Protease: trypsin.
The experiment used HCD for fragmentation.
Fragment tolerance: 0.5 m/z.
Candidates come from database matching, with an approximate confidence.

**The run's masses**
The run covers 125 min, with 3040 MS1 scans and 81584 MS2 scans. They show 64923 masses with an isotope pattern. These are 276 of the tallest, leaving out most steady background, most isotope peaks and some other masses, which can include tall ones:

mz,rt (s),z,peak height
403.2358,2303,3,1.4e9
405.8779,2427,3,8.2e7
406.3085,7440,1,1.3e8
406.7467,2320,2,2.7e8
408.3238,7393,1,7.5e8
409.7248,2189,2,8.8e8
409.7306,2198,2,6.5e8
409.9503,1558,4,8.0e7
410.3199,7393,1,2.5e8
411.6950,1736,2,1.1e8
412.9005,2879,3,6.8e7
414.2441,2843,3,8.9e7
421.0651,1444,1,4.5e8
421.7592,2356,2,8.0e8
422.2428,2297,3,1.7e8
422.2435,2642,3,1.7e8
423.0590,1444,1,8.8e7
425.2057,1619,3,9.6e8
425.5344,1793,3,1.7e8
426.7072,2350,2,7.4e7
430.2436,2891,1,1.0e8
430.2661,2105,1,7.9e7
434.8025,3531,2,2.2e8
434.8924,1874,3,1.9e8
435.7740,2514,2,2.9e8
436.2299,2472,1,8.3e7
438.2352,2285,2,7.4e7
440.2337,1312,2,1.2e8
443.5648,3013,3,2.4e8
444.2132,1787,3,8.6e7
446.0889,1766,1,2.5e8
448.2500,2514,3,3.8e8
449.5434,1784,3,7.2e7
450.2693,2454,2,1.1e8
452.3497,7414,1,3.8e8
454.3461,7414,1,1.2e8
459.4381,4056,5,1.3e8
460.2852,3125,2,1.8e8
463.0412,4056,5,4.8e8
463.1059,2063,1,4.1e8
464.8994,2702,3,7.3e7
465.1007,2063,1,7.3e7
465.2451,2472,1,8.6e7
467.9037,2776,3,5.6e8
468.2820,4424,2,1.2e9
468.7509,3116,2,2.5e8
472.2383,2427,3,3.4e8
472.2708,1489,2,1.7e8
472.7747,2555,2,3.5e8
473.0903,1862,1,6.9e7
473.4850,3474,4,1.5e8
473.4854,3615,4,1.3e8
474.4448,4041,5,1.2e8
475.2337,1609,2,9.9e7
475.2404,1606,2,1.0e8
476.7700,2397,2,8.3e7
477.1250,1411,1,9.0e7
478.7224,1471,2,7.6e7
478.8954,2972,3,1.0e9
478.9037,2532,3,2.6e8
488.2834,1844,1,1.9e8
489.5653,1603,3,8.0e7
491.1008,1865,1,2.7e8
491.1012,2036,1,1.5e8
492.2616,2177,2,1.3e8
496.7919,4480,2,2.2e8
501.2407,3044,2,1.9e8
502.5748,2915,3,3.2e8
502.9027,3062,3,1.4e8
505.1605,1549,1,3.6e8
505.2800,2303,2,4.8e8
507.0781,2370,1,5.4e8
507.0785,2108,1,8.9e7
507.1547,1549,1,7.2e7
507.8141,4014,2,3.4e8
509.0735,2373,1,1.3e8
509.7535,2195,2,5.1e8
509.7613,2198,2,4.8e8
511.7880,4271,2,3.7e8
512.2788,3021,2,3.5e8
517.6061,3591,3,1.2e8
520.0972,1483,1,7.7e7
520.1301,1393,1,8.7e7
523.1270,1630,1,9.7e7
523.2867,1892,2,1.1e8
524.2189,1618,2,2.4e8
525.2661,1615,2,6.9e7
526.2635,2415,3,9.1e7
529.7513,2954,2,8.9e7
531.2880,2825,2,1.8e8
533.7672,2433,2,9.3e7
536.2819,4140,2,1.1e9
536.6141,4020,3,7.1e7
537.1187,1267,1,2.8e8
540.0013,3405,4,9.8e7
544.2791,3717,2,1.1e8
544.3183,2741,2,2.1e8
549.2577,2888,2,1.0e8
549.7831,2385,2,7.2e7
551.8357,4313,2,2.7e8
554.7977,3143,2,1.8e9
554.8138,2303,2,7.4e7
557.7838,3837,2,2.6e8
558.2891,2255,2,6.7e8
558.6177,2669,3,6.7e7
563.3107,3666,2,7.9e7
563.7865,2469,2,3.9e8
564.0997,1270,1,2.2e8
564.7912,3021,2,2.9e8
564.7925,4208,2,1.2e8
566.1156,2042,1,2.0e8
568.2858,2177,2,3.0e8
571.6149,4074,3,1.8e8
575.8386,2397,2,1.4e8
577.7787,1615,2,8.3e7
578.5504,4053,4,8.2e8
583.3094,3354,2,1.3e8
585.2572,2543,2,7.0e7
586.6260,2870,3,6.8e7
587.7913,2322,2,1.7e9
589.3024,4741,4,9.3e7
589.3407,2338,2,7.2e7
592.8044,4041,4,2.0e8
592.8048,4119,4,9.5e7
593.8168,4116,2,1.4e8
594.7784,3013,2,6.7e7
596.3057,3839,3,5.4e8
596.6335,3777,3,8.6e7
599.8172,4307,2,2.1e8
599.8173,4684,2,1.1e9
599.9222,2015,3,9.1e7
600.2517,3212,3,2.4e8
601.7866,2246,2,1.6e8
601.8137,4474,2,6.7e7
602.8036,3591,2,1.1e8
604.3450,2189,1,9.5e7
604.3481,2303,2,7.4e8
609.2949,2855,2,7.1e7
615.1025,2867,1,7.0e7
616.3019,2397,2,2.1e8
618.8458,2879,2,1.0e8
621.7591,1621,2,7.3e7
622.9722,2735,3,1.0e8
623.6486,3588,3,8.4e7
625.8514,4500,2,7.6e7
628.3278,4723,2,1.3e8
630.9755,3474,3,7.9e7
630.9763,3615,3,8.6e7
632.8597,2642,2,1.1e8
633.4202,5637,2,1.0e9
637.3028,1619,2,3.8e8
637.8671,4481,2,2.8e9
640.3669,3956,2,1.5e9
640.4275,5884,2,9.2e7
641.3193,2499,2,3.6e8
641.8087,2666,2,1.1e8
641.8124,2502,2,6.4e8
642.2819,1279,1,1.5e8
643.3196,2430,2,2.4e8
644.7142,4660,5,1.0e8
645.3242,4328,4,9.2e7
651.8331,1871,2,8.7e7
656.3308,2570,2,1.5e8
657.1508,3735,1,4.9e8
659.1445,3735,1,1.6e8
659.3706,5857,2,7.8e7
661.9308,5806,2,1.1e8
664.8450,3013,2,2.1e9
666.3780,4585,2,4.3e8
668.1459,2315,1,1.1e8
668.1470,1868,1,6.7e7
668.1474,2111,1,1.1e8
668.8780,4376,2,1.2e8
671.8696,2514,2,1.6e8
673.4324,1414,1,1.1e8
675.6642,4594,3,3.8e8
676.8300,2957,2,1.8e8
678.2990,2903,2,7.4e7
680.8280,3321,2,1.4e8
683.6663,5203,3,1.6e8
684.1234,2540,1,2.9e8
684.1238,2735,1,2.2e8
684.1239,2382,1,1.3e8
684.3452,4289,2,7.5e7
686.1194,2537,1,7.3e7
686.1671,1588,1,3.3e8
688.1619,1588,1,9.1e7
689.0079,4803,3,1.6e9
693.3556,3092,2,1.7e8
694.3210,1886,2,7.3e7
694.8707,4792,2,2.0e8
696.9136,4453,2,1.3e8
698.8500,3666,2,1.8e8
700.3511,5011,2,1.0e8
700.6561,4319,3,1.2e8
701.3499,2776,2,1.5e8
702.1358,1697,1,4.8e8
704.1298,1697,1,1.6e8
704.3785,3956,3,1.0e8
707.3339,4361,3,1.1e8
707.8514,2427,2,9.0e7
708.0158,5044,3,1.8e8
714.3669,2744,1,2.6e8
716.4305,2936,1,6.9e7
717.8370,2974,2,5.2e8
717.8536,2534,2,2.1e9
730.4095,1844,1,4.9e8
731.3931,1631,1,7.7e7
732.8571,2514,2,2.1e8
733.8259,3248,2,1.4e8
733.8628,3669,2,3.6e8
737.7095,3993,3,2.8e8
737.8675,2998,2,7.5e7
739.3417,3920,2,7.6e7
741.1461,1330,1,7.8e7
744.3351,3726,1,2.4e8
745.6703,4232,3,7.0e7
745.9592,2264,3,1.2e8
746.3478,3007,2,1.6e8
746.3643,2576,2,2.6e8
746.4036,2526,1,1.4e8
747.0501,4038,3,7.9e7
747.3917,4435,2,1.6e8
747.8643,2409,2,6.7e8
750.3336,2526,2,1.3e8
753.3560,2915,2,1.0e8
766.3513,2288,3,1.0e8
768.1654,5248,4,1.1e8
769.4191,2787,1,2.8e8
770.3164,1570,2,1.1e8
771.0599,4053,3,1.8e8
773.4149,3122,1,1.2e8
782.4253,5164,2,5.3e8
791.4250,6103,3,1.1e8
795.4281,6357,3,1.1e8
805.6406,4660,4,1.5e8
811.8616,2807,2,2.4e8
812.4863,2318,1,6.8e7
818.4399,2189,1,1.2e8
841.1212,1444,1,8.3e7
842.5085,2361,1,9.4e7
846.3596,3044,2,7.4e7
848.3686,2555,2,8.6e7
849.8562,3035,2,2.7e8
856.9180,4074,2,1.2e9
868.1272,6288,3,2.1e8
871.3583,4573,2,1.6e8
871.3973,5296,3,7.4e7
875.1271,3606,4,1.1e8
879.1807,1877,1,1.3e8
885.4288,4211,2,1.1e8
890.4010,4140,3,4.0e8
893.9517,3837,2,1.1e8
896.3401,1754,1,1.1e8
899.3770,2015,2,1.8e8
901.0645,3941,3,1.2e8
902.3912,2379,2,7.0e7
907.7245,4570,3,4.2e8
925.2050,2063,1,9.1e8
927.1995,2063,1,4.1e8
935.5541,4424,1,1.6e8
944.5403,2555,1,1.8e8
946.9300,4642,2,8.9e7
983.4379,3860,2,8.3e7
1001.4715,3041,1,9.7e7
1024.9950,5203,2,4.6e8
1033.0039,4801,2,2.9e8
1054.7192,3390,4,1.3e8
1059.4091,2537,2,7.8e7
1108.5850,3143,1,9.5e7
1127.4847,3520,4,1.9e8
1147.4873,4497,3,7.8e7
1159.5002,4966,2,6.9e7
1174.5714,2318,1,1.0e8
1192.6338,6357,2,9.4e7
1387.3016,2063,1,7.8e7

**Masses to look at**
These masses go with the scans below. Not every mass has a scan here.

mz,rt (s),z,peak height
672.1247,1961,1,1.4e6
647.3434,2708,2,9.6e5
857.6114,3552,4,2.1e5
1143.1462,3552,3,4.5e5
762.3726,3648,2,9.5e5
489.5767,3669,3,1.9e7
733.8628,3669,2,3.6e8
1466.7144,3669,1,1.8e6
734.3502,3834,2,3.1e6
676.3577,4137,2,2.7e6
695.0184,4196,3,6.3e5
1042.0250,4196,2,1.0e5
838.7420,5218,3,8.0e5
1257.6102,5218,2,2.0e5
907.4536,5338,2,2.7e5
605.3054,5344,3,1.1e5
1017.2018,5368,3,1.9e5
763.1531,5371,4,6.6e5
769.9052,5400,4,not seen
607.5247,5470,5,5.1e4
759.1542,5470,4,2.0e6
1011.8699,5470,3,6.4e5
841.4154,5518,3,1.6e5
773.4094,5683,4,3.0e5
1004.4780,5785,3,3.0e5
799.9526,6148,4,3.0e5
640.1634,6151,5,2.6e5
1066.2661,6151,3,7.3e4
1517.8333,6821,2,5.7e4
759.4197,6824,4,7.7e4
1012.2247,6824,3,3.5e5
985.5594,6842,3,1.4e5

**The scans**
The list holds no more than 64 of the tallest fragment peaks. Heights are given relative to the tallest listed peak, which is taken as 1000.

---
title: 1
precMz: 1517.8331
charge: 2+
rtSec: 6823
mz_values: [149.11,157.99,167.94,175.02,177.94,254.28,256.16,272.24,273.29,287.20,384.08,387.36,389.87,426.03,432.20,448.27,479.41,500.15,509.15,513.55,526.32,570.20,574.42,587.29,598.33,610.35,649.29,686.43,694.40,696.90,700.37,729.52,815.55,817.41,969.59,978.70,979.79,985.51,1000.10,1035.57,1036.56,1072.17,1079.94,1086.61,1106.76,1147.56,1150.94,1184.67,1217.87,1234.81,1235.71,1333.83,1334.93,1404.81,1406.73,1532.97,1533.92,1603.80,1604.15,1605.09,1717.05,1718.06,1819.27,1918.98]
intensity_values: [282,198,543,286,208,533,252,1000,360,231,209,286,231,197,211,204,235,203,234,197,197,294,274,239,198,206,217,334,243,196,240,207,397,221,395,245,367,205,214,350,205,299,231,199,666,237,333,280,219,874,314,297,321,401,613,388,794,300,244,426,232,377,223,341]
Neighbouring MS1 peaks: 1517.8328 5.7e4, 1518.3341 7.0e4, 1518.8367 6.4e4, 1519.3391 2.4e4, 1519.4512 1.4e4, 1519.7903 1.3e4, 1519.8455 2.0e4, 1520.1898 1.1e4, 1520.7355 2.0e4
Best candidate: IALFGATGNTGLTTLAQAVQAGYEVTVLVR
ID confidence: 99%
Fragment assignments:
157.99  y1-NH3
175.02  y1
256.16  y2-H2O
387.36  y3
587.29  y5
686.43  y6
815.55  y7
817.41  a9
978.70  y8
985.51  b11-H2O
1035.57  y9
1036.56  y9+i
1086.61  y21-H2O²⁺
1106.76  y10
1217.87  b13
1234.81  y11
1235.71  y11+i
1333.83  y12
1404.81  y13
1532.97  y14
1603.80  y15
1717.05  y16
1918.98  y18

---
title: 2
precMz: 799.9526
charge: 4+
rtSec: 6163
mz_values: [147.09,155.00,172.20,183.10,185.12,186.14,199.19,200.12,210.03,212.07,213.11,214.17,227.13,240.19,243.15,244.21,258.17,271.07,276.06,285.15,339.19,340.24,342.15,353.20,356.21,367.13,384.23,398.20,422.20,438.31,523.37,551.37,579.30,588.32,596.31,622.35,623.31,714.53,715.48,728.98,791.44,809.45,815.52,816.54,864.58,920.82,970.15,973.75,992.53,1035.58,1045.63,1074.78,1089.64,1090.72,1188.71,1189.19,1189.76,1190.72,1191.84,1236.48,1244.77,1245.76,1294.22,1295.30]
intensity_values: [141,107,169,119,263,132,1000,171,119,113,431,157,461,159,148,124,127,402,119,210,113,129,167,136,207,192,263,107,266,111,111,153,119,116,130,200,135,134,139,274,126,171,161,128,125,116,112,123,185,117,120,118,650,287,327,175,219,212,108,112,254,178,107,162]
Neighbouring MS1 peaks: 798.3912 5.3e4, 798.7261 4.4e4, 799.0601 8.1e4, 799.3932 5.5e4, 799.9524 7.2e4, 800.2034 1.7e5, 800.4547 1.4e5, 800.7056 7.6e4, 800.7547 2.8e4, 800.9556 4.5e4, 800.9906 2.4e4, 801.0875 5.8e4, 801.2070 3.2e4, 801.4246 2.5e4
Best candidate: LLGNVLVIVLARHFGKEFTPELQAEFQK
ID confidence: 90%
Fragment assignments:
147.09  y1
199.19  a2
227.13  b2
258.17  y2-NH3
398.20  b4
422.20  y3
551.37  y4
622.35  y5
992.53  y8
1089.64  y9
1090.72  y9+i
1244.77  y21²⁺ or b12-NH3
1294.22  y22²⁺

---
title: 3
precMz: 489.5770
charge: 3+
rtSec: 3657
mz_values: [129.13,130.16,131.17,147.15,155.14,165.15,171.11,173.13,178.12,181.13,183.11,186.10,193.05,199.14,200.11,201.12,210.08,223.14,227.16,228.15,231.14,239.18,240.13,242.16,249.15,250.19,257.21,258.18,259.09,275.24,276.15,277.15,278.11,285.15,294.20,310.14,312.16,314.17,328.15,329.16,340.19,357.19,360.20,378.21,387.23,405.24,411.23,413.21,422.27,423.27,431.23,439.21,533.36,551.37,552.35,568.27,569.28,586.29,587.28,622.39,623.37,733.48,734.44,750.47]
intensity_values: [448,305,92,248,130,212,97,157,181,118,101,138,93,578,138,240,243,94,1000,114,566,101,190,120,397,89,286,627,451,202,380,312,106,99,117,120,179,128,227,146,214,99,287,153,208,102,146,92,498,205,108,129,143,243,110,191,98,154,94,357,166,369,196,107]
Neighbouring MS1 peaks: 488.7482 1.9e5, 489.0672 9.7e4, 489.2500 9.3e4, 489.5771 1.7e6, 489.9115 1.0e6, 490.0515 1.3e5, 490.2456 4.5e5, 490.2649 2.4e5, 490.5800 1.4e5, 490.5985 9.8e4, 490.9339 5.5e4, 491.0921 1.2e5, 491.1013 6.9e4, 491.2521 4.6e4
Compared with scan 2, this peptide measures about 1730.07 Da lighter. The peaks in common include that scan's y1, y3, y4 and y5.
Best candidate: EFTPELQAEFQK
ID confidence: 99%
Fragment assignments:
129.13  y1-H2O
147.15  y1
249.15  a2
257.21  y2-H2O
258.18  y2-NH3
275.24  y2
276.15  y4²⁺
360.20  b3-H2O
378.21  b3
405.24  y3-NH3
422.27  y3
533.36  y4-H2O
551.37  y4
552.35  y4+i
586.29  b5-H2O
622.39  y5
623.37  y5+i
750.47  y6

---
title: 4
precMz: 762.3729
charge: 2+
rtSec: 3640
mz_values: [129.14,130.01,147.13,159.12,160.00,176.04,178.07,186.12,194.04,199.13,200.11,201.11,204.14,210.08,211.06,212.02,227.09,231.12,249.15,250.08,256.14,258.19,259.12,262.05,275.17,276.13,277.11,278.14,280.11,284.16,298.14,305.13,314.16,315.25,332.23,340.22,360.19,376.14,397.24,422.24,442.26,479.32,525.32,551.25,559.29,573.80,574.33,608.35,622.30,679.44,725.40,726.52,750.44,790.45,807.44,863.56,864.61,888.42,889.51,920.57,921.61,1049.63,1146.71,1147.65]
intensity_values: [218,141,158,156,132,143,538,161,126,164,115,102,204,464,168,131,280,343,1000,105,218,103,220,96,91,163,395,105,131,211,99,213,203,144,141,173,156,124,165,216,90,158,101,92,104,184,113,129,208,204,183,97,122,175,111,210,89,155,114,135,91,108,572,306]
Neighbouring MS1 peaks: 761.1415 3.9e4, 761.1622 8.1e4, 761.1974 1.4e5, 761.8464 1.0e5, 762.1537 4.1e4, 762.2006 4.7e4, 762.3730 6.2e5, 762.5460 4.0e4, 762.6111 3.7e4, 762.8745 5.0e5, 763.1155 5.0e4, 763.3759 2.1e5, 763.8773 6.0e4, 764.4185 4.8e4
Best candidate: EFTPELQAE(cam)FQK
ID confidence: 45%
Next best: EFTPE(cam)LQAEFQK 15%; EFTPELQAEFQK(cam) 5%
Fragment assignments (first sequence):
129.14  y1-H2O
147.13  y1
249.15  a2
258.19  y2-NH3
259.12  b2-H2O
275.17  y2
277.11  b2
360.19  b3-H2O
422.24  y3
525.32  y8²⁺
573.80  y9²⁺
608.35  y4
679.44  y5
790.45  y6-NH3
807.44  y6
920.57  y7
921.61  y7+i
1049.63  y8
1146.71  y9
1147.65  y9+i

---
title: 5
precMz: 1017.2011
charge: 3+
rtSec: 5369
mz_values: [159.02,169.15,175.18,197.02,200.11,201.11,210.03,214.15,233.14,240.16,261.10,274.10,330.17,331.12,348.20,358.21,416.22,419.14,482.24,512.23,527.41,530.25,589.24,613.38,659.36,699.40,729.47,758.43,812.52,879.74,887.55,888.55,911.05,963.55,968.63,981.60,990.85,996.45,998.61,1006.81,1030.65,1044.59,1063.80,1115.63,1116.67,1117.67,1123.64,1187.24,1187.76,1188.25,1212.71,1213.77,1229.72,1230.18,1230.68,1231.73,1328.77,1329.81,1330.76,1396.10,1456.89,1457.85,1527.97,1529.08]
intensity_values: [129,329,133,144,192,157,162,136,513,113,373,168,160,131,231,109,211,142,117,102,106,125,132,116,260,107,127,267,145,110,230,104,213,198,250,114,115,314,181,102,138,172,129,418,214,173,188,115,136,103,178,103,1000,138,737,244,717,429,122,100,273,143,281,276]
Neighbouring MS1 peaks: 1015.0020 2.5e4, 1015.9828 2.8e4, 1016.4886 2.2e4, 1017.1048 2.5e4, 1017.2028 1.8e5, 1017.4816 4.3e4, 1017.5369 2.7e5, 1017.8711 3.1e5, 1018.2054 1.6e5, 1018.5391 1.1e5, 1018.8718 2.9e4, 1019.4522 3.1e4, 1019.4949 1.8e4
Best candidate: M(ox)LSAEEKASVLSLFAKVNVEEVGGEALGR
ID confidence: 99%
Fragment assignments:
175.18  y1
233.14  a2
261.10  b2
348.20  b3
416.22  y4
419.14  b4
482.24  b9²⁺
527.41  y5-H2O
530.25  b5-H2O
659.36  y7 or b6-H2O
758.43  y8
887.55  y9
888.55  y9+i
911.05  b17²⁺
963.55  b9
998.61  y10-H2O
1115.63  y11
1116.67  y11+i
1187.24  y23²⁺ or b22-H2O²⁺
1229.72  y12
1328.77  y13
1329.81  y13+i
1456.89  y14
1457.85  y14+i
1527.97  y15
1529.08  y15+i

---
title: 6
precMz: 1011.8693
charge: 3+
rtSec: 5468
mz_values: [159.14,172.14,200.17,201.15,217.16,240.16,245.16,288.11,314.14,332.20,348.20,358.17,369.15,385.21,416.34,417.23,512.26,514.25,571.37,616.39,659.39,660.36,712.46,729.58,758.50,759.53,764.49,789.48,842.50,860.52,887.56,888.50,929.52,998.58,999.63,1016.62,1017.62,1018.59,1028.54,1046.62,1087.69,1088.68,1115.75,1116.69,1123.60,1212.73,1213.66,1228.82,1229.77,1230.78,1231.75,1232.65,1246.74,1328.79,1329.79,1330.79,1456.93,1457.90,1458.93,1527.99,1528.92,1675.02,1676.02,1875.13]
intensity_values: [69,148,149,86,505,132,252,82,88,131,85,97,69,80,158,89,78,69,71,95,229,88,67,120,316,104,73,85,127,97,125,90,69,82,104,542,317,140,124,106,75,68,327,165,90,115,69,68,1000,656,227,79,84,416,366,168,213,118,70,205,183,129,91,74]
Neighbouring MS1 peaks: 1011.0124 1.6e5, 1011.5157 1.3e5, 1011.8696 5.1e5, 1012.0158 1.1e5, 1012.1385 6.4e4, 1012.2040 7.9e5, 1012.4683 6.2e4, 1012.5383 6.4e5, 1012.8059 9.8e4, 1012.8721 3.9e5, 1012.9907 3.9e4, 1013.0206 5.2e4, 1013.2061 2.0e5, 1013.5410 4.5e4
Compared with scan 5, the neutral mass is about 16.00 Da lighter. Recurring here: scan 5's y4, y8, y9, y11, y12, y13, y14 and y15. Moved by the same mass: that scan's b2 to 245.16, b3 to 332.20.
Best candidate: MLSAEEKASVLSLFAKVNVEEVGGEALGR
ID confidence: 99%
Fragment assignments:
217.16  a2
245.16  b2
314.14  b3-H2O
332.20  b3
385.21  b4-H2O
416.34  y4
514.25  b5-H2O
659.39  y7
660.36  y7+i
758.50  y8
759.53  y8+i
764.49  y15²⁺
789.48  b7 or b15²⁺
842.50  b8-H2O
860.52  b8
887.56  y9
888.50  y9+i
998.58  y10-H2O
999.63  y10-NH3
1016.62  y10
1017.62  y10+i
1028.54  b10-H2O
1046.62  b10
1087.69  y21²⁺
1115.75  y11
1116.69  y11+i
1123.60  y22²⁺
1212.73  y12-NH3
1213.66  y12-NH3+i
1228.82  b12-H2O
1229.77  y12
1230.78  y12+i
1246.74  b12
1328.79  y13
1329.79  y13+i
1456.93  y14
1457.90  y14+i
1527.99  y15
1528.92  y15+i
1675.02  y16
1676.02  y16+i
1875.13  y18

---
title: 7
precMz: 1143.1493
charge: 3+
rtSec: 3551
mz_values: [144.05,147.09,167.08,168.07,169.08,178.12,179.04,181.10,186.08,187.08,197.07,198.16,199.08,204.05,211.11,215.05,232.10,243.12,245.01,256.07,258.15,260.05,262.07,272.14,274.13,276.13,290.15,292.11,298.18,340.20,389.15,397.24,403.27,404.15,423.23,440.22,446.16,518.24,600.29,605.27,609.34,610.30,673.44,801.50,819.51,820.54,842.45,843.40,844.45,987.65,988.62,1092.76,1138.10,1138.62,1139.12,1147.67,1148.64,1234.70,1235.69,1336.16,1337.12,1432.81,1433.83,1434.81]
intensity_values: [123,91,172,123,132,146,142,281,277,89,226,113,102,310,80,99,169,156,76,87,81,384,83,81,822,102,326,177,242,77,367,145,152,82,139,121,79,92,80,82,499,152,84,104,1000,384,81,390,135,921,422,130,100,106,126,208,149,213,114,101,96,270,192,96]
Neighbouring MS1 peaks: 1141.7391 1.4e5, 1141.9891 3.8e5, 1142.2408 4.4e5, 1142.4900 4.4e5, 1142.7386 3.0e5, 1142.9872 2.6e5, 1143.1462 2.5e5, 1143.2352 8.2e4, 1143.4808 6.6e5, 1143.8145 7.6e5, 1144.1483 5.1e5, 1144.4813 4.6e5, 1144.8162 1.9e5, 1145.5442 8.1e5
Best candidate: LDC(cam)ESESEDQNKGGSESDELANGEVGGDRSEK
ID confidence: 90%
Fragment assignments:
147.09  y1
211.11  b2-H2O
258.15  y2-H2O
260.05  y4²⁺ or b4²⁺
276.13  y2
389.15  b3
518.24  b4
605.27  b5
1147.67  y11
1148.64  y11+i

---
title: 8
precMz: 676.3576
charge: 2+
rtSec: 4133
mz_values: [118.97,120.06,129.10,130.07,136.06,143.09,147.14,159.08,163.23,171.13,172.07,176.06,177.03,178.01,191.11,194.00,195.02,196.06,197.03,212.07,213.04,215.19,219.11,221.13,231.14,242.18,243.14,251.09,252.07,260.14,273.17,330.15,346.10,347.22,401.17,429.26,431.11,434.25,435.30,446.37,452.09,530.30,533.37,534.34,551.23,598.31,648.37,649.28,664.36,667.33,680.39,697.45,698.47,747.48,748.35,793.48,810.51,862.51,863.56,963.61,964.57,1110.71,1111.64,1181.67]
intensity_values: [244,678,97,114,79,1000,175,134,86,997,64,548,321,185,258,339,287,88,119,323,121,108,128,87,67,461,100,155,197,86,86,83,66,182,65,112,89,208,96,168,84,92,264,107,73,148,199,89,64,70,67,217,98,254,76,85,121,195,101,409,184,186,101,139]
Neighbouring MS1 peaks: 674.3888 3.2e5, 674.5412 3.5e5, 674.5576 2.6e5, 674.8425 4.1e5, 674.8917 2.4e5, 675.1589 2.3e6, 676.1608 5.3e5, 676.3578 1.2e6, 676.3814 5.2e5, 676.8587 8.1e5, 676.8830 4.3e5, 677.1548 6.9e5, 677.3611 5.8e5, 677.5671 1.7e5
Best candidate: GLAFTDVDVSSIK
ID confidence: 99%
Fragment assignments:
120.06  imm(F)
129.10  y1-H2O
130.07  y1-NH3
143.09  a2
147.14  y1
171.13  b2
242.18  b3
260.14  y2
347.22  y3
434.25  y4
533.37  y5
534.34  y5+i
648.37  y6
649.28  y6+i
667.33  precursor-H2O²⁺
747.48  y7
748.35  y7+i
862.51  y8
863.56  y8+i
963.61  y9
964.57  y9+i
1110.71  y10
1111.64  y10+i
1181.67  y11

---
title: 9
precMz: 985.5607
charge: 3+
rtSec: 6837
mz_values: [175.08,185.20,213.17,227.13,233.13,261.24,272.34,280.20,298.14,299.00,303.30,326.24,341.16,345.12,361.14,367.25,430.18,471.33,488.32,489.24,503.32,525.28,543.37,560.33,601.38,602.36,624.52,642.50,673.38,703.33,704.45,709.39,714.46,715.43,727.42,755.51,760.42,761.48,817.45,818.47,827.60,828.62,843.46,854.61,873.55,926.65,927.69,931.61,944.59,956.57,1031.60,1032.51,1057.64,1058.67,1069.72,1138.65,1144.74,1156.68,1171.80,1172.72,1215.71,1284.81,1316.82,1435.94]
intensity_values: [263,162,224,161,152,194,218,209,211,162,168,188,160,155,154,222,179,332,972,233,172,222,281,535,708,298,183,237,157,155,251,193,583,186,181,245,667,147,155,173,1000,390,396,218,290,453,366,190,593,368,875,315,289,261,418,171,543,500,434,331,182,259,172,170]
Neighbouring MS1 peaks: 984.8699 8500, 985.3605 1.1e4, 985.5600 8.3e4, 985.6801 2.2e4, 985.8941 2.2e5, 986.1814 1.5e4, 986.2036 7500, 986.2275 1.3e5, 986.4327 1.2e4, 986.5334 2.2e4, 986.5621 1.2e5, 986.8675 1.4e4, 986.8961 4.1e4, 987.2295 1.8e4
Best candidate: VISTQILVLPYVSQELNMVILLPSER
ID confidence: 99%
Fragment assignments:
175.08  y1
185.20  a2
213.17  b2
272.34  a3
488.32  y4
489.24  y4+i
601.38  y5
602.36  y5+i
624.52  b6-H2O
642.50  b6
714.46  y6
715.43  y6+i
755.51  b7
827.60  y7
828.62  y7+i
854.61  b8
926.65  y8
1057.64  y9
1171.80  y10
1172.72  y10+i
1284.81  y11

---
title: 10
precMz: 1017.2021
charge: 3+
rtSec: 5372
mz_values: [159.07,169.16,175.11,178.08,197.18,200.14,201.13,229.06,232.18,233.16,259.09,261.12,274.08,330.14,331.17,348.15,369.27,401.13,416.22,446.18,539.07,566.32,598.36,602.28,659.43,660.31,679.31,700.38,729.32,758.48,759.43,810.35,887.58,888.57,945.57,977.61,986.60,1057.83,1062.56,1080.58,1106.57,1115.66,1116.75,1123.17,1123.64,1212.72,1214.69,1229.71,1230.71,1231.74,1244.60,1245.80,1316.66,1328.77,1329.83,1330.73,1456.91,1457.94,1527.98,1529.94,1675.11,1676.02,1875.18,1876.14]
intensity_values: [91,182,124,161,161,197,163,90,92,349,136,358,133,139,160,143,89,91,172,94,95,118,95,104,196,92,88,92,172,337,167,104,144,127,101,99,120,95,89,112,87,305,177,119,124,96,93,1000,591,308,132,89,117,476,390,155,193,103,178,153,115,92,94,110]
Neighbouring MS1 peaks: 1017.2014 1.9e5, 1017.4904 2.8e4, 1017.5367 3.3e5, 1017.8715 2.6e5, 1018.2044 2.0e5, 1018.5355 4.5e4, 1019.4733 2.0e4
The same precursor as scan 5 and at about the same time. Shared peaks include scan 5's y4, y8, y9, y11, y12, y13, y14 and y15.
Best candidate: M(ox)LSAEEKASVLSLFAKVNVEEVGGEALGR
ID confidence: 99%
Fragment assignments:
175.11  y1
232.18  y2
233.16  a2
261.12  b2
330.14  b3-H2O or y7²⁺
348.15  b3
416.22  y4
602.28  y6
659.43  y7
660.31  y7+i
729.32  y14²⁺
758.48  y8
759.43  y8+i
887.58  y9
945.57  b9-H2O
1062.56  b10
1115.66  y11
1116.75  y11+i
1123.17  y22²⁺
1212.72  y12-NH3
1229.71  y12
1230.71  y12+i
1316.66  y25²⁺
1328.77  y13
1329.83  y13+i
1456.91  y14
1457.94  y14+i
1527.98  y15
1675.11  y16
1676.02  y16+i
1875.18  y18
1876.14  y18+i

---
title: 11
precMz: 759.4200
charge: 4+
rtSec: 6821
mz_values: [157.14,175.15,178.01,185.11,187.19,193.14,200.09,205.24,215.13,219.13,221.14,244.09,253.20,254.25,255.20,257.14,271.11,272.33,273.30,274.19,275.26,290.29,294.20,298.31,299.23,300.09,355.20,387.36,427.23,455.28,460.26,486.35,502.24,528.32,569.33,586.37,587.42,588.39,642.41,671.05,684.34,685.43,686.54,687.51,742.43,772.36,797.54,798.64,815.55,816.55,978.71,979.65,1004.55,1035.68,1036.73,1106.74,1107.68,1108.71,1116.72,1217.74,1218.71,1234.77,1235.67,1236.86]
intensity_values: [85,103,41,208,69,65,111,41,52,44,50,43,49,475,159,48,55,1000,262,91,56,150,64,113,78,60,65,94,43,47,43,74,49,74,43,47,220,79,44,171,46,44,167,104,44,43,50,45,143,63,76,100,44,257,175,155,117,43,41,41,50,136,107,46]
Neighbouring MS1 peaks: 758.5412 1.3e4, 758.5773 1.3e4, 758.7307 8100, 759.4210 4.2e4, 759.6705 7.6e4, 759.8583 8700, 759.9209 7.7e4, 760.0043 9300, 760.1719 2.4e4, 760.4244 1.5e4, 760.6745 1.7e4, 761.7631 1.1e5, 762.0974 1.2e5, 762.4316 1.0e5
Same neutral mass as scan 1, in a different charge state and at about the same time. The peaks in common include scan 1's y3, y5, y6, y7, y8, y9, y10 and y11.
Best candidate: IALFGATGNTGLTTLAQAVQAGYEVTVLVR
ID confidence: 99%
Fragment assignments:
157.14  y1-H2O or a2
175.15  y1
185.11  b2
298.31  b3
387.36  y3
486.35  y4
587.42  y5
588.39  y5+i
686.54  y6
797.54  y7-H2O
815.55  y7
816.55  y7+i
978.71  y8
1035.68  y9
1036.73  y9+i
1106.74  y10
1107.68  y10+i
1116.72  b12
1234.77  y11
1235.67  y11+i

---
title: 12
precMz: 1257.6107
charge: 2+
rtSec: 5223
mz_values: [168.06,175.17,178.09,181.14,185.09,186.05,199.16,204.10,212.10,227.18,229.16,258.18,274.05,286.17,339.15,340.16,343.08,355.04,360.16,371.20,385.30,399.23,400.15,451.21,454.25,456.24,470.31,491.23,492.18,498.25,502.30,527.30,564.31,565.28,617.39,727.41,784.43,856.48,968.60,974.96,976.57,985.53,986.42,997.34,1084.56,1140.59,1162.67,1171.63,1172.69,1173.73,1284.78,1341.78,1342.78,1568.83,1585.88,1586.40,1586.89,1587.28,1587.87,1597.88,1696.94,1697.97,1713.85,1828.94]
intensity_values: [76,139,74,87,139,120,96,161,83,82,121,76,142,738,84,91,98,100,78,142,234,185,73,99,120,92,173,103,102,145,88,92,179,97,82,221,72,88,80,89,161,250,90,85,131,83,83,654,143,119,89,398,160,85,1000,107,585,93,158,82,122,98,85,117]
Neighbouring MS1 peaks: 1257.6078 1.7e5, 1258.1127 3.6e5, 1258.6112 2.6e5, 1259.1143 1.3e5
Best candidate: IGDLVSTDQPFGLSVEEYGFQGR
ID confidence: 99%
Fragment assignments:
175.17  y1
258.18  a3
286.17  b3
360.16  y3
371.20  a4
399.23  b4
470.31  a5
498.25  b5
564.31  y5
727.41  y6
856.48  y7
985.53  y8
986.42  y8+i
1084.56  y9
1171.63  y10
1172.69  y10+i
1284.78  y11
1341.78  y12
1342.78  y12+i
1568.83  y14-NH3
1585.88  y14
1696.94  y15-NH3
1697.97  y15-NH3+i
1713.85  y15
1828.94  y16

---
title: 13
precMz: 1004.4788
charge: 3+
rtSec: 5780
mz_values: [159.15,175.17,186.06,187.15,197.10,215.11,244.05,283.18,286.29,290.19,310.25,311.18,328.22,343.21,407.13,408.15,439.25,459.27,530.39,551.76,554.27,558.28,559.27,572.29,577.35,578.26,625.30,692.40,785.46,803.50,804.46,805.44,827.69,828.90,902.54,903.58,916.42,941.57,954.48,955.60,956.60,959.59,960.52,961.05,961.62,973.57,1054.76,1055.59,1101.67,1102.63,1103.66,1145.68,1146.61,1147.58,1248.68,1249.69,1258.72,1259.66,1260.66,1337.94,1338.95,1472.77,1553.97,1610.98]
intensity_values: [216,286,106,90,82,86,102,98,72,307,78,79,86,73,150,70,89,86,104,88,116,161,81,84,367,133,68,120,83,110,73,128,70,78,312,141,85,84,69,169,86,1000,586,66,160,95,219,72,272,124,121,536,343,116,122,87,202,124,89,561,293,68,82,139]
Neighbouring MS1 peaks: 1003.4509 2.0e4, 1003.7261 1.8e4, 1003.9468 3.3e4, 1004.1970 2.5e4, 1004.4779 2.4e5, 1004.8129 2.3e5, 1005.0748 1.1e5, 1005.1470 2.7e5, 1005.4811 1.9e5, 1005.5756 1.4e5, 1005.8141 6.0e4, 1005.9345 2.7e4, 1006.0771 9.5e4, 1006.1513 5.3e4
Best candidate: FSSHVSGTLGQFYQDVLWGPLDTADDR
ID confidence: 99%
Fragment assignments:
159.15  imm(W)
175.17  y1
290.19  y2
459.27  b4 or y4-NH3
530.39  a5
558.28  b5
577.35  y5
578.26  y5+i
625.30  b12²⁺
692.40  y6
785.46  b8-H2O
803.50  b8
804.46  b8+i
805.44  y7
902.54  y8
903.58  y8+i
916.42  b9
941.57  y9-H2O
955.60  b10-H2O or y26³⁺
959.59  y9
960.52  y9+i
973.57  b10
1101.67  b11
1102.63  b11+i
1145.68  y10
1146.61  y10+i
1248.68  b12
1249.69  b12+i
1258.72  y11
1259.66  y11+i
1472.77  y13

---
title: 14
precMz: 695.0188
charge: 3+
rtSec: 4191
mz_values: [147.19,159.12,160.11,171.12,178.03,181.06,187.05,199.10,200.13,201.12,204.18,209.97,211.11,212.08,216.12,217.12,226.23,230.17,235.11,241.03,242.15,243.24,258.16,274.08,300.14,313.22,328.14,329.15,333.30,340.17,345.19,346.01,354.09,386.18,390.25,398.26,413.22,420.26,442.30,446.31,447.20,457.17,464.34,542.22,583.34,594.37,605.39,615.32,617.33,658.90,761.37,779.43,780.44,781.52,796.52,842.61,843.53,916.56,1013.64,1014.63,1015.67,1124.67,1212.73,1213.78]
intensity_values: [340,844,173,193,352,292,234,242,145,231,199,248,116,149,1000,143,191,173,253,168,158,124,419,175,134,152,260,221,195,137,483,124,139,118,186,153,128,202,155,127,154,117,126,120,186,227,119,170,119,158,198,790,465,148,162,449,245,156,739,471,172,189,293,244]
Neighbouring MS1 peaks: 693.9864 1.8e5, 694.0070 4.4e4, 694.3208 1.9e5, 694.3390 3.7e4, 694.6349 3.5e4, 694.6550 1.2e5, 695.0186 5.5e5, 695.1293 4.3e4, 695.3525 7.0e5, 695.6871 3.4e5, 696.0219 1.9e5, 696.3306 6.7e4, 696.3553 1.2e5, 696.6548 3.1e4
Best candidate: SQEVGIAWAQPHPVYSWK
ID confidence: 99%
Fragment assignments:
147.19  y1
159.12  imm(W)
199.10  b2-NH3
216.12  b2
328.14  b3-NH3
333.30  y2
345.19  b3
390.25  y6²⁺
420.26  y3
583.34  y4
779.43  y6
780.44  y6+i
916.56  y7
1013.64  y8
1014.63  y8+i
1212.73  y10
1213.78  y10+i

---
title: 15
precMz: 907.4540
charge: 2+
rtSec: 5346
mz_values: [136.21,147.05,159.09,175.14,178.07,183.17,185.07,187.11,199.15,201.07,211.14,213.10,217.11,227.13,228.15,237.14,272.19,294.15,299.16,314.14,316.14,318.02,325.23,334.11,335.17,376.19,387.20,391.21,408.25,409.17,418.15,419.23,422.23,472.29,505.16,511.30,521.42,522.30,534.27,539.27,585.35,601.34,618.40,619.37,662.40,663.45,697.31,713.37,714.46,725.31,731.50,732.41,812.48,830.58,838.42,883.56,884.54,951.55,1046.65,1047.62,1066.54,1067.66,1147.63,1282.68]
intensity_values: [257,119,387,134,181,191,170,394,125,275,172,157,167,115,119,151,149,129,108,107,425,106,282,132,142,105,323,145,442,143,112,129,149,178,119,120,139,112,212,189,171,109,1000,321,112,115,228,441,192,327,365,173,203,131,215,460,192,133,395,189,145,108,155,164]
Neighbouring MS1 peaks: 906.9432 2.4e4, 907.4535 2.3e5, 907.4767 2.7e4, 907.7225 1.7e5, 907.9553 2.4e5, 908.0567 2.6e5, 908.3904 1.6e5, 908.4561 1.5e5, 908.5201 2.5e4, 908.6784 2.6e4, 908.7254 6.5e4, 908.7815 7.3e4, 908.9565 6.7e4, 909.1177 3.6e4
Best candidate: DAEAFYASEVLPINFK
ID confidence: 99%
Fragment assignments:
136.21  imm(Y)
147.05  y1
159.09  a2
187.11  b2
294.15  y2
316.14  b3
387.20  b4
391.21  y3-NH3
408.25  y3
409.17  y3+i
521.42  y4
534.27  b5
601.34  y5-NH3
618.40  y5
619.37  y5+i
697.31  b6
731.50  y6
732.41  y6+i
812.48  y7-H2O
830.58  y7
1046.65  y9
1047.62  y9+i

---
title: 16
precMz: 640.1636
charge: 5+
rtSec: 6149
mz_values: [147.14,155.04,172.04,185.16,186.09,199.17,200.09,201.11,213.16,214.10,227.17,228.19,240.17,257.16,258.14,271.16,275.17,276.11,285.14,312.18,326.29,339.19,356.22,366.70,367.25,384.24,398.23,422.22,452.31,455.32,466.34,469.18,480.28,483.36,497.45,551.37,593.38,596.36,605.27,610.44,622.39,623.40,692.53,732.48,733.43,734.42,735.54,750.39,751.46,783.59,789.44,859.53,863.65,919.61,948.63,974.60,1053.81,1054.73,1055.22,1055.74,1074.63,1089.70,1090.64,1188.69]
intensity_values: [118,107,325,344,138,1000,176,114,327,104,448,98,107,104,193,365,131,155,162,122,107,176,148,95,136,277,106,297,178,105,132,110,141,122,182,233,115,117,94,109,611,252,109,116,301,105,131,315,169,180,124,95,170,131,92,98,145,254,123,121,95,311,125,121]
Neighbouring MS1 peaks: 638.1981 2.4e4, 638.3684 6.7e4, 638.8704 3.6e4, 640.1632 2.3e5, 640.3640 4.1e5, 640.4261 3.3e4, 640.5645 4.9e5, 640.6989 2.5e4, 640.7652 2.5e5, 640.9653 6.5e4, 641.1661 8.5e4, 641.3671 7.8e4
The same neutral mass as scan 2, at another charge and at about the same time. Shared peaks include scan 2's b2, b4, y1, y3, y4, y5 and y9.
Best candidate: LLGNVLVIVLARHFGKEFTPELQAEFQK
ID confidence: 99%
Fragment assignments:
147.14  y1
199.17  a2
227.17  b2
257.16  y2-H2O
258.14  y2-NH3
275.17  y2
398.23  b4
422.22  y3
480.28  b5-NH3
497.45  b5
551.37  y4
593.38  b6-NH3
605.27  y5-NH3
610.44  b6
622.39  y5
623.40  y5+i
732.48  y6-H2O
750.39  y6
751.46  y6+i
859.53  b23³⁺
863.65  y7
974.60  y8-H2O
1054.73  b19²⁺
1089.70  y9
1090.64  y9+i

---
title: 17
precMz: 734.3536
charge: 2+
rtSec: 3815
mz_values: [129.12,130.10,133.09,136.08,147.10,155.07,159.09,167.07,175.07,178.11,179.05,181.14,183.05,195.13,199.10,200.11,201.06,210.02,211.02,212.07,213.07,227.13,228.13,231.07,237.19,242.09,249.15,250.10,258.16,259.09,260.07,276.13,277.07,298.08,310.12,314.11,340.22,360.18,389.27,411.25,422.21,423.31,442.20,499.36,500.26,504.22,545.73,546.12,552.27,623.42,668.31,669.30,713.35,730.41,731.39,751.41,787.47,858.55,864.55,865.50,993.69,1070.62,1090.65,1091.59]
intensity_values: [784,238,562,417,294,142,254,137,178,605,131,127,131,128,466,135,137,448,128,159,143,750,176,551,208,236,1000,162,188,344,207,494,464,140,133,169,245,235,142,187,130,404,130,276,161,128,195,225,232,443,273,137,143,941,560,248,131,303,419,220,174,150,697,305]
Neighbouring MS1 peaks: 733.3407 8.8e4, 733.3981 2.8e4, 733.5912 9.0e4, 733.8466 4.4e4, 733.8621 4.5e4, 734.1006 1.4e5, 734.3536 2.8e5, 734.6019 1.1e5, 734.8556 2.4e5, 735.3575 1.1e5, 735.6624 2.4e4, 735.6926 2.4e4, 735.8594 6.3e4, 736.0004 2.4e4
Best candidate: EFTPELQAEFQ(deam)K
ID confidence: 99%
Fragment assignments:
129.12  y1-H2O
147.10  y1
249.15  a2
258.16  y2-H2O
276.13  y2
360.18  b3-H2O
423.31  y3
546.12  y9²⁺
552.27  y4
623.42  y5
751.41  y6
864.55  y7
865.50  y7+i
993.69  y8
1090.65  y9
1091.59  y9+i

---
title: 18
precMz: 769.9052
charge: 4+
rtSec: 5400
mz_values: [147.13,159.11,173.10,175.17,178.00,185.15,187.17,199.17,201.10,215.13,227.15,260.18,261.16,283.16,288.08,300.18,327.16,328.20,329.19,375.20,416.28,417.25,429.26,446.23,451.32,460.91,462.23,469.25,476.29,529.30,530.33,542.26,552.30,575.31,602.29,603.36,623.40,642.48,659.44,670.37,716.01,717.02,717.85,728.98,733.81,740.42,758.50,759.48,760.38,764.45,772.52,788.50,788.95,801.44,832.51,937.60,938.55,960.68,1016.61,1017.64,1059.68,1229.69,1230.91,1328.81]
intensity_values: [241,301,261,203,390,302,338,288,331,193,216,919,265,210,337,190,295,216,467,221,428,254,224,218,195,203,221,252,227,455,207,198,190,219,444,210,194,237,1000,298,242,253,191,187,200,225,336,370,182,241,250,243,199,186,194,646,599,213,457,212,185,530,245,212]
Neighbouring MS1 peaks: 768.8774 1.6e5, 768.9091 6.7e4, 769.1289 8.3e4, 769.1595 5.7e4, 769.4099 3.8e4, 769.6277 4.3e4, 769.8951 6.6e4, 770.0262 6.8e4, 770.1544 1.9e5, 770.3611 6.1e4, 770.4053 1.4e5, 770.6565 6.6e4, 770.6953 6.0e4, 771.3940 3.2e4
Compared with scan 6, the neutral mass is about 43.01 Da heavier. Recurring here: that scan's y4, y7, y8, y10, y12, y13 and y15²⁺. Moved by the same mass: that scan's b2 to 288.08, b3 to 375.20.
Best candidate: (carb)-MLSAEEKASVLSLFAKVNVEEVGGEALGR
ID confidence: 85%
Fragment assignments:
147.13  a1
175.17  y1 or b1
260.18  a2
288.08  b2
375.20  b3
416.28  y4
446.23  b4
575.31  b5
602.29  y6
603.36  y6+i
642.48  y7-NH3
659.44  y7
728.98  y14²⁺
740.42  y8-H2O
758.50  y8
764.45  y15²⁺
832.51  b7
1016.61  y10
1017.64  y10+i
1229.69  y12
1328.81  y13

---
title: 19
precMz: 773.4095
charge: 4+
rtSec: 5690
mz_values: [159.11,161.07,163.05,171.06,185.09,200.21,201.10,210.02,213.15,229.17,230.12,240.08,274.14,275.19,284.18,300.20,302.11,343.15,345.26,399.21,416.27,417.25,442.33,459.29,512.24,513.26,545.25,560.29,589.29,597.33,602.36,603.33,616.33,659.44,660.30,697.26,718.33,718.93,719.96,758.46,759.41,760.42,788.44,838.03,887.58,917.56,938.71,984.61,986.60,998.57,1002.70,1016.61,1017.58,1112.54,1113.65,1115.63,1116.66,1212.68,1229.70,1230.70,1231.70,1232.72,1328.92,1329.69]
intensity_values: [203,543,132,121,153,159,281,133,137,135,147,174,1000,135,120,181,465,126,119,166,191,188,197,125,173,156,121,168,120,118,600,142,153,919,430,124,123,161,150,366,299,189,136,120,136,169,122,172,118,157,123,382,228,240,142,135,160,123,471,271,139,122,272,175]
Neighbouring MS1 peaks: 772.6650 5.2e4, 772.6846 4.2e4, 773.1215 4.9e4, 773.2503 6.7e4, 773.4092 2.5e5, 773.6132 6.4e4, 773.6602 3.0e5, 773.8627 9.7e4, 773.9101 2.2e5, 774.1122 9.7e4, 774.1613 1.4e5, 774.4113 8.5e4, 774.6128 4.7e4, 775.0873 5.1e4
Compared with scan 6, the neutral mass is about 57.02 Da heavier. Shared peaks include scan 6's y4, y7, y8, y9, y10, y11 and y12. Moved by the same mass: scan 6's b8 to 917.56.
Best candidate: (cam)-MLSAEEKASVLSLFAKVNVEEVGGEALGR
ID confidence: 55%
Next best: M(cam)LSAEEKASVLSLFAKVNVEEVGGEALGR 20%
Fragment assignments (first sequence):
161.07  a1
274.14  a2
284.18  b2-H2O
302.11  b2 or y6²⁺
345.26  y3
416.27  y4
442.33  b4-H2O
459.29  b8²⁺
545.25  y5
589.29  b5
602.36  y6
603.33  y6+i
659.44  y7
660.30  y7+i
718.33  b6
758.46  y8
838.03  y16²⁺
887.58  y9
917.56  b8
998.57  y10-H2O
1016.61  y10
1017.58  y10+i
1115.63  y11
1212.68  y12-NH3
1229.70  y12
1230.70  y12+i

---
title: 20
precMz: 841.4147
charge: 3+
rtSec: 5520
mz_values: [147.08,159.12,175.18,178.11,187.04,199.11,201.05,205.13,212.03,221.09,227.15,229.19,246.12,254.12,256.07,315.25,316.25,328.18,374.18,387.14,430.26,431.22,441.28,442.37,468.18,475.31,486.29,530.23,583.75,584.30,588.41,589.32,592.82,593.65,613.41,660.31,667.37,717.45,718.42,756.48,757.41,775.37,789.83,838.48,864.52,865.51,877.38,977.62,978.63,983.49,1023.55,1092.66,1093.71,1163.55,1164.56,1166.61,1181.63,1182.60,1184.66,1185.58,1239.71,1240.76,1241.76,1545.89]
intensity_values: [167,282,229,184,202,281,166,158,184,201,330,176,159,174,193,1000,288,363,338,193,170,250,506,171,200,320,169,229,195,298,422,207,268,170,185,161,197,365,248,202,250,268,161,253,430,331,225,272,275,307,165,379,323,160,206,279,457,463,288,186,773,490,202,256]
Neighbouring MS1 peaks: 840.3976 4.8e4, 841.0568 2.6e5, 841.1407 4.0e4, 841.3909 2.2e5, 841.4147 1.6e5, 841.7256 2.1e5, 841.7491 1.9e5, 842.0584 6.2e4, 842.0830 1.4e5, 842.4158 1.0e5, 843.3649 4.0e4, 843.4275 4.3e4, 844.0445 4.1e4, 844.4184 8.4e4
Best candidate: (cam)-NRIPESGGDNSVFDIFELTGAAR
ID confidence: 35%
Next best: (cam)-NRLPESGGDNSVFDIFELTGAAR 35%
Fragment assignments (first sequence):
159.12  y3²⁺
175.18  y1
221.09  b3²⁺
229.19  y2-NH3
246.12  y2
328.18  b2
374.18  y4
441.28  b3
442.37  b3+i
475.31  y5
588.41  y6
589.32  y6+i
592.82  b11²⁺
667.37  b5
717.45  y7
864.52  y8
977.62  y9
983.49  b9
1092.66  y10
1093.71  y10+i
1166.61  b11-H2O
1184.66  b11
1185.58  b11+i
1239.71  y11
1240.76  y11+i
1545.89  b14

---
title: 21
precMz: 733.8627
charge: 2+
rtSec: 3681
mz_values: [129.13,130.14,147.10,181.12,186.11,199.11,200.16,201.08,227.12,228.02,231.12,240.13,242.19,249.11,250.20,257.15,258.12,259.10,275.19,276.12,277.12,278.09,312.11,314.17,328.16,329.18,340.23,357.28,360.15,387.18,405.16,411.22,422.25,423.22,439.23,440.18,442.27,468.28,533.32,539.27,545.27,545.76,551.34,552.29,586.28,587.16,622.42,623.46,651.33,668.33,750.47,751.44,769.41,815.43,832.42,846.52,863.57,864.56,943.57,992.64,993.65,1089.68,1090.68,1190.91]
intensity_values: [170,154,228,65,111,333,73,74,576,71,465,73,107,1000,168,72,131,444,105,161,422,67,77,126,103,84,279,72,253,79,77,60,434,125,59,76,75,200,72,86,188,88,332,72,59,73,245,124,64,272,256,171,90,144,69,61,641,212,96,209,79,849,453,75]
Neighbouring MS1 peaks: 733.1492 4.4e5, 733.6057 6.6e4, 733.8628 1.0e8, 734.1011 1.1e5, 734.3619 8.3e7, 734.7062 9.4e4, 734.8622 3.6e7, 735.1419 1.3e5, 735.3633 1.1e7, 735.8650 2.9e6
Same neutral mass as scan 3, in a different charge state and at about the same time. The peaks in common include that scan's y1, y2, y3, y4, y5 and y6.
Best candidate: EFTPELQAEFQK
ID confidence: 99%
Fragment assignments:
129.13  y1-H2O
147.10  y1
249.11  a2
259.10  b2-H2O
275.19  y2
277.12  b2
360.15  b3-H2O
422.25  y3
423.22  y3+i
533.32  y4-H2O
545.27  y9²⁺
551.34  y4
552.29  y4+i
586.28  b5-H2O
622.42  y5
623.46  y5+i
750.47  y6
846.52  y7-NH3
863.57  y7
864.56  y7+i
992.64  y8
993.65  y8+i
1089.68  y9
1090.68  y9+i

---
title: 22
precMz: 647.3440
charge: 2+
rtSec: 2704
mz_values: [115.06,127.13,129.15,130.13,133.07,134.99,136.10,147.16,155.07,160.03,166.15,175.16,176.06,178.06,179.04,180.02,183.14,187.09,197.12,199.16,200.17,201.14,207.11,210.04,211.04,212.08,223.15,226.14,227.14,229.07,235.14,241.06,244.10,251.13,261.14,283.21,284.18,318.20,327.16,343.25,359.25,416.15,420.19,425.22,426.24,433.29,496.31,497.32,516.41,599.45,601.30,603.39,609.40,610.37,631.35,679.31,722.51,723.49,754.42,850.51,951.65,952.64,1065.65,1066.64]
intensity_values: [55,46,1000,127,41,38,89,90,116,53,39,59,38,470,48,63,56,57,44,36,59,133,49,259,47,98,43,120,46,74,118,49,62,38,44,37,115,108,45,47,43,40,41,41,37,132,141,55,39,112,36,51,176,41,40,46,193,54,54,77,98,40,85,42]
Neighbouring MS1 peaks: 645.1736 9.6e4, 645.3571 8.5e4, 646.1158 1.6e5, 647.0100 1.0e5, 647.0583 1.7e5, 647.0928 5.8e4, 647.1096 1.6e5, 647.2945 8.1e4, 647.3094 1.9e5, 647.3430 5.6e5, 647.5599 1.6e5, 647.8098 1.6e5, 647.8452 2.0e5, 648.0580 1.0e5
Best candidate: VENTQLIASYR
ID confidence: 99%
Fragment assignments:
136.10  imm(Y)
175.16  y1
201.14  a2
229.07  b2
343.25  b3
425.22  y3
496.31  y4
497.32  y4+i
609.40  y5
610.37  y5+i
722.51  y6
723.49  y6+i
850.51  y7
951.65  y8
952.64  y8+i
1065.65  y9
1066.64  y9+i

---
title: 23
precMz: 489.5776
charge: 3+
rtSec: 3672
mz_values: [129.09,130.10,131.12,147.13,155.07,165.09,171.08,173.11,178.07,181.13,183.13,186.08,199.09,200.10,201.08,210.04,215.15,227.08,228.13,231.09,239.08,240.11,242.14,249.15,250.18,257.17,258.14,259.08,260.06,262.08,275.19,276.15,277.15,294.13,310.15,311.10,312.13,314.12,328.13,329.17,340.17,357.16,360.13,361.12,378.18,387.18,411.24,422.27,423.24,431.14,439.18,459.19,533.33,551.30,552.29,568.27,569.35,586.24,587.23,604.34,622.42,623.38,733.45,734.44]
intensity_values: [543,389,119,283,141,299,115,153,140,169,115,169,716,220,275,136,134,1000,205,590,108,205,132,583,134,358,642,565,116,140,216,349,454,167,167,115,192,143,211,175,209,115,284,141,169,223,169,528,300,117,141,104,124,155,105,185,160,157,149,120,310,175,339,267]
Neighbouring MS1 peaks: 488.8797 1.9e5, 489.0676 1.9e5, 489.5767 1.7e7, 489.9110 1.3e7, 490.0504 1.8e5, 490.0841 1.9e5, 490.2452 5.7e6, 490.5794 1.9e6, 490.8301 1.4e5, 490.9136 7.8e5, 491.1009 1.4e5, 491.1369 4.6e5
Same neutral mass as scan 21, at another charge and at about the same time. Shared peaks include that scan's b2, y1, y2, y3, y4 and y5.
Best candidate: EFTPELQAEFQK
ID confidence: 99%
Fragment assignments:
129.09  y1-H2O
147.13  y1
249.15  a2
257.17  y2-H2O
275.19  y2
276.15  y4²⁺
277.15  b2
378.18  b3
422.27  y3
533.33  y4-H2O
551.30  y4
586.24  b5-H2O
604.34  b5 or y5-H2O
622.42  y5

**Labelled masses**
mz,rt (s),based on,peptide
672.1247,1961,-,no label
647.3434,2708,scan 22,VENTQLIASYR
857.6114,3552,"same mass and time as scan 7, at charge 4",LDC(cam)ESESEDQNKGGSESDELANGEVGGDRSEK
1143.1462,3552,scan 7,LDC(cam)ESESEDQNKGGSESDELANGEVGGDRSEK
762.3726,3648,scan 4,EFTPELQAE(cam)FQK (only a guess)
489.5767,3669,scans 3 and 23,EFTPELQAEFQK
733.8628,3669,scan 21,EFTPELQAEFQK
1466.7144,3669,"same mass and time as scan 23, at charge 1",EFTPELQAEFQK
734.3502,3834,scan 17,EFTPELQAEFQ(deam)K
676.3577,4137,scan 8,GLAFTDVDVSSIK
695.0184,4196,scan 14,SQEVGIAWAQPHPVYSWK
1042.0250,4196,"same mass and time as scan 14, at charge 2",SQEVGIAWAQPHPVYSWK
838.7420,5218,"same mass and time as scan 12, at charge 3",IGDLVSTDQPFGLSVEEYGFQGR
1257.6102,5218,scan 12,IGDLVSTDQPFGLSVEEYGFQGR
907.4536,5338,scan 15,DAEAFYASEVLPINFK
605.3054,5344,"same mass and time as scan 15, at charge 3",DAEAFYASEVLPINFK
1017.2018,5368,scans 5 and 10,M(ox)LSAEEKASVLSLFAKVNVEEVGGEALGR
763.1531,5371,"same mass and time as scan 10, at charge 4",M(ox)LSAEEKASVLSLFAKVNVEEVGGEALGR
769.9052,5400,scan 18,(carb)-MLSAEEKASVLSLFAKVNVEEVGGEALGR
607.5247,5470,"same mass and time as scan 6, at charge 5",MLSAEEKASVLSLFAKVNVEEVGGEALGR
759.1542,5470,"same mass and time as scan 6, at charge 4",MLSAEEKASVLSLFAKVNVEEVGGEALGR
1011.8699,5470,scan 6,MLSAEEKASVLSLFAKVNVEEVGGEALGR
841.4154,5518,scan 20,(cam)-NRIPESGGDNSVFDIFELTGAAR (only a guess)
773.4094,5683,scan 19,(cam)-MLSAEEKASVLSLFAKVNVEEVGGEALGR (uncertain)
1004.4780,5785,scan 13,FSSHVSGTLGQFYQDVLWGPLDTADDR
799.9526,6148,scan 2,LLGNVLVIVLARHFGKEFTPELQAEFQK
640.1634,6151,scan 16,LLGNVLVIVLARHFGKEFTPELQAEFQK
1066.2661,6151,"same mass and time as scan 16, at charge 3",LLGNVLVIVLARHFGKEFTPELQAEFQK
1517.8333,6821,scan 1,IALFGATGNTGLTTLAQAVQAGYEVTVLVR
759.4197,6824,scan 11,IALFGATGNTGLTTLAQAVQAGYEVTVLVR
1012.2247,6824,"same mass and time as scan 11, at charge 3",IALFGATGNTGLTTLAQAVQAGYEVTVLVR
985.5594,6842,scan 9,VISTQILVLPYVSQELNMVILLPSER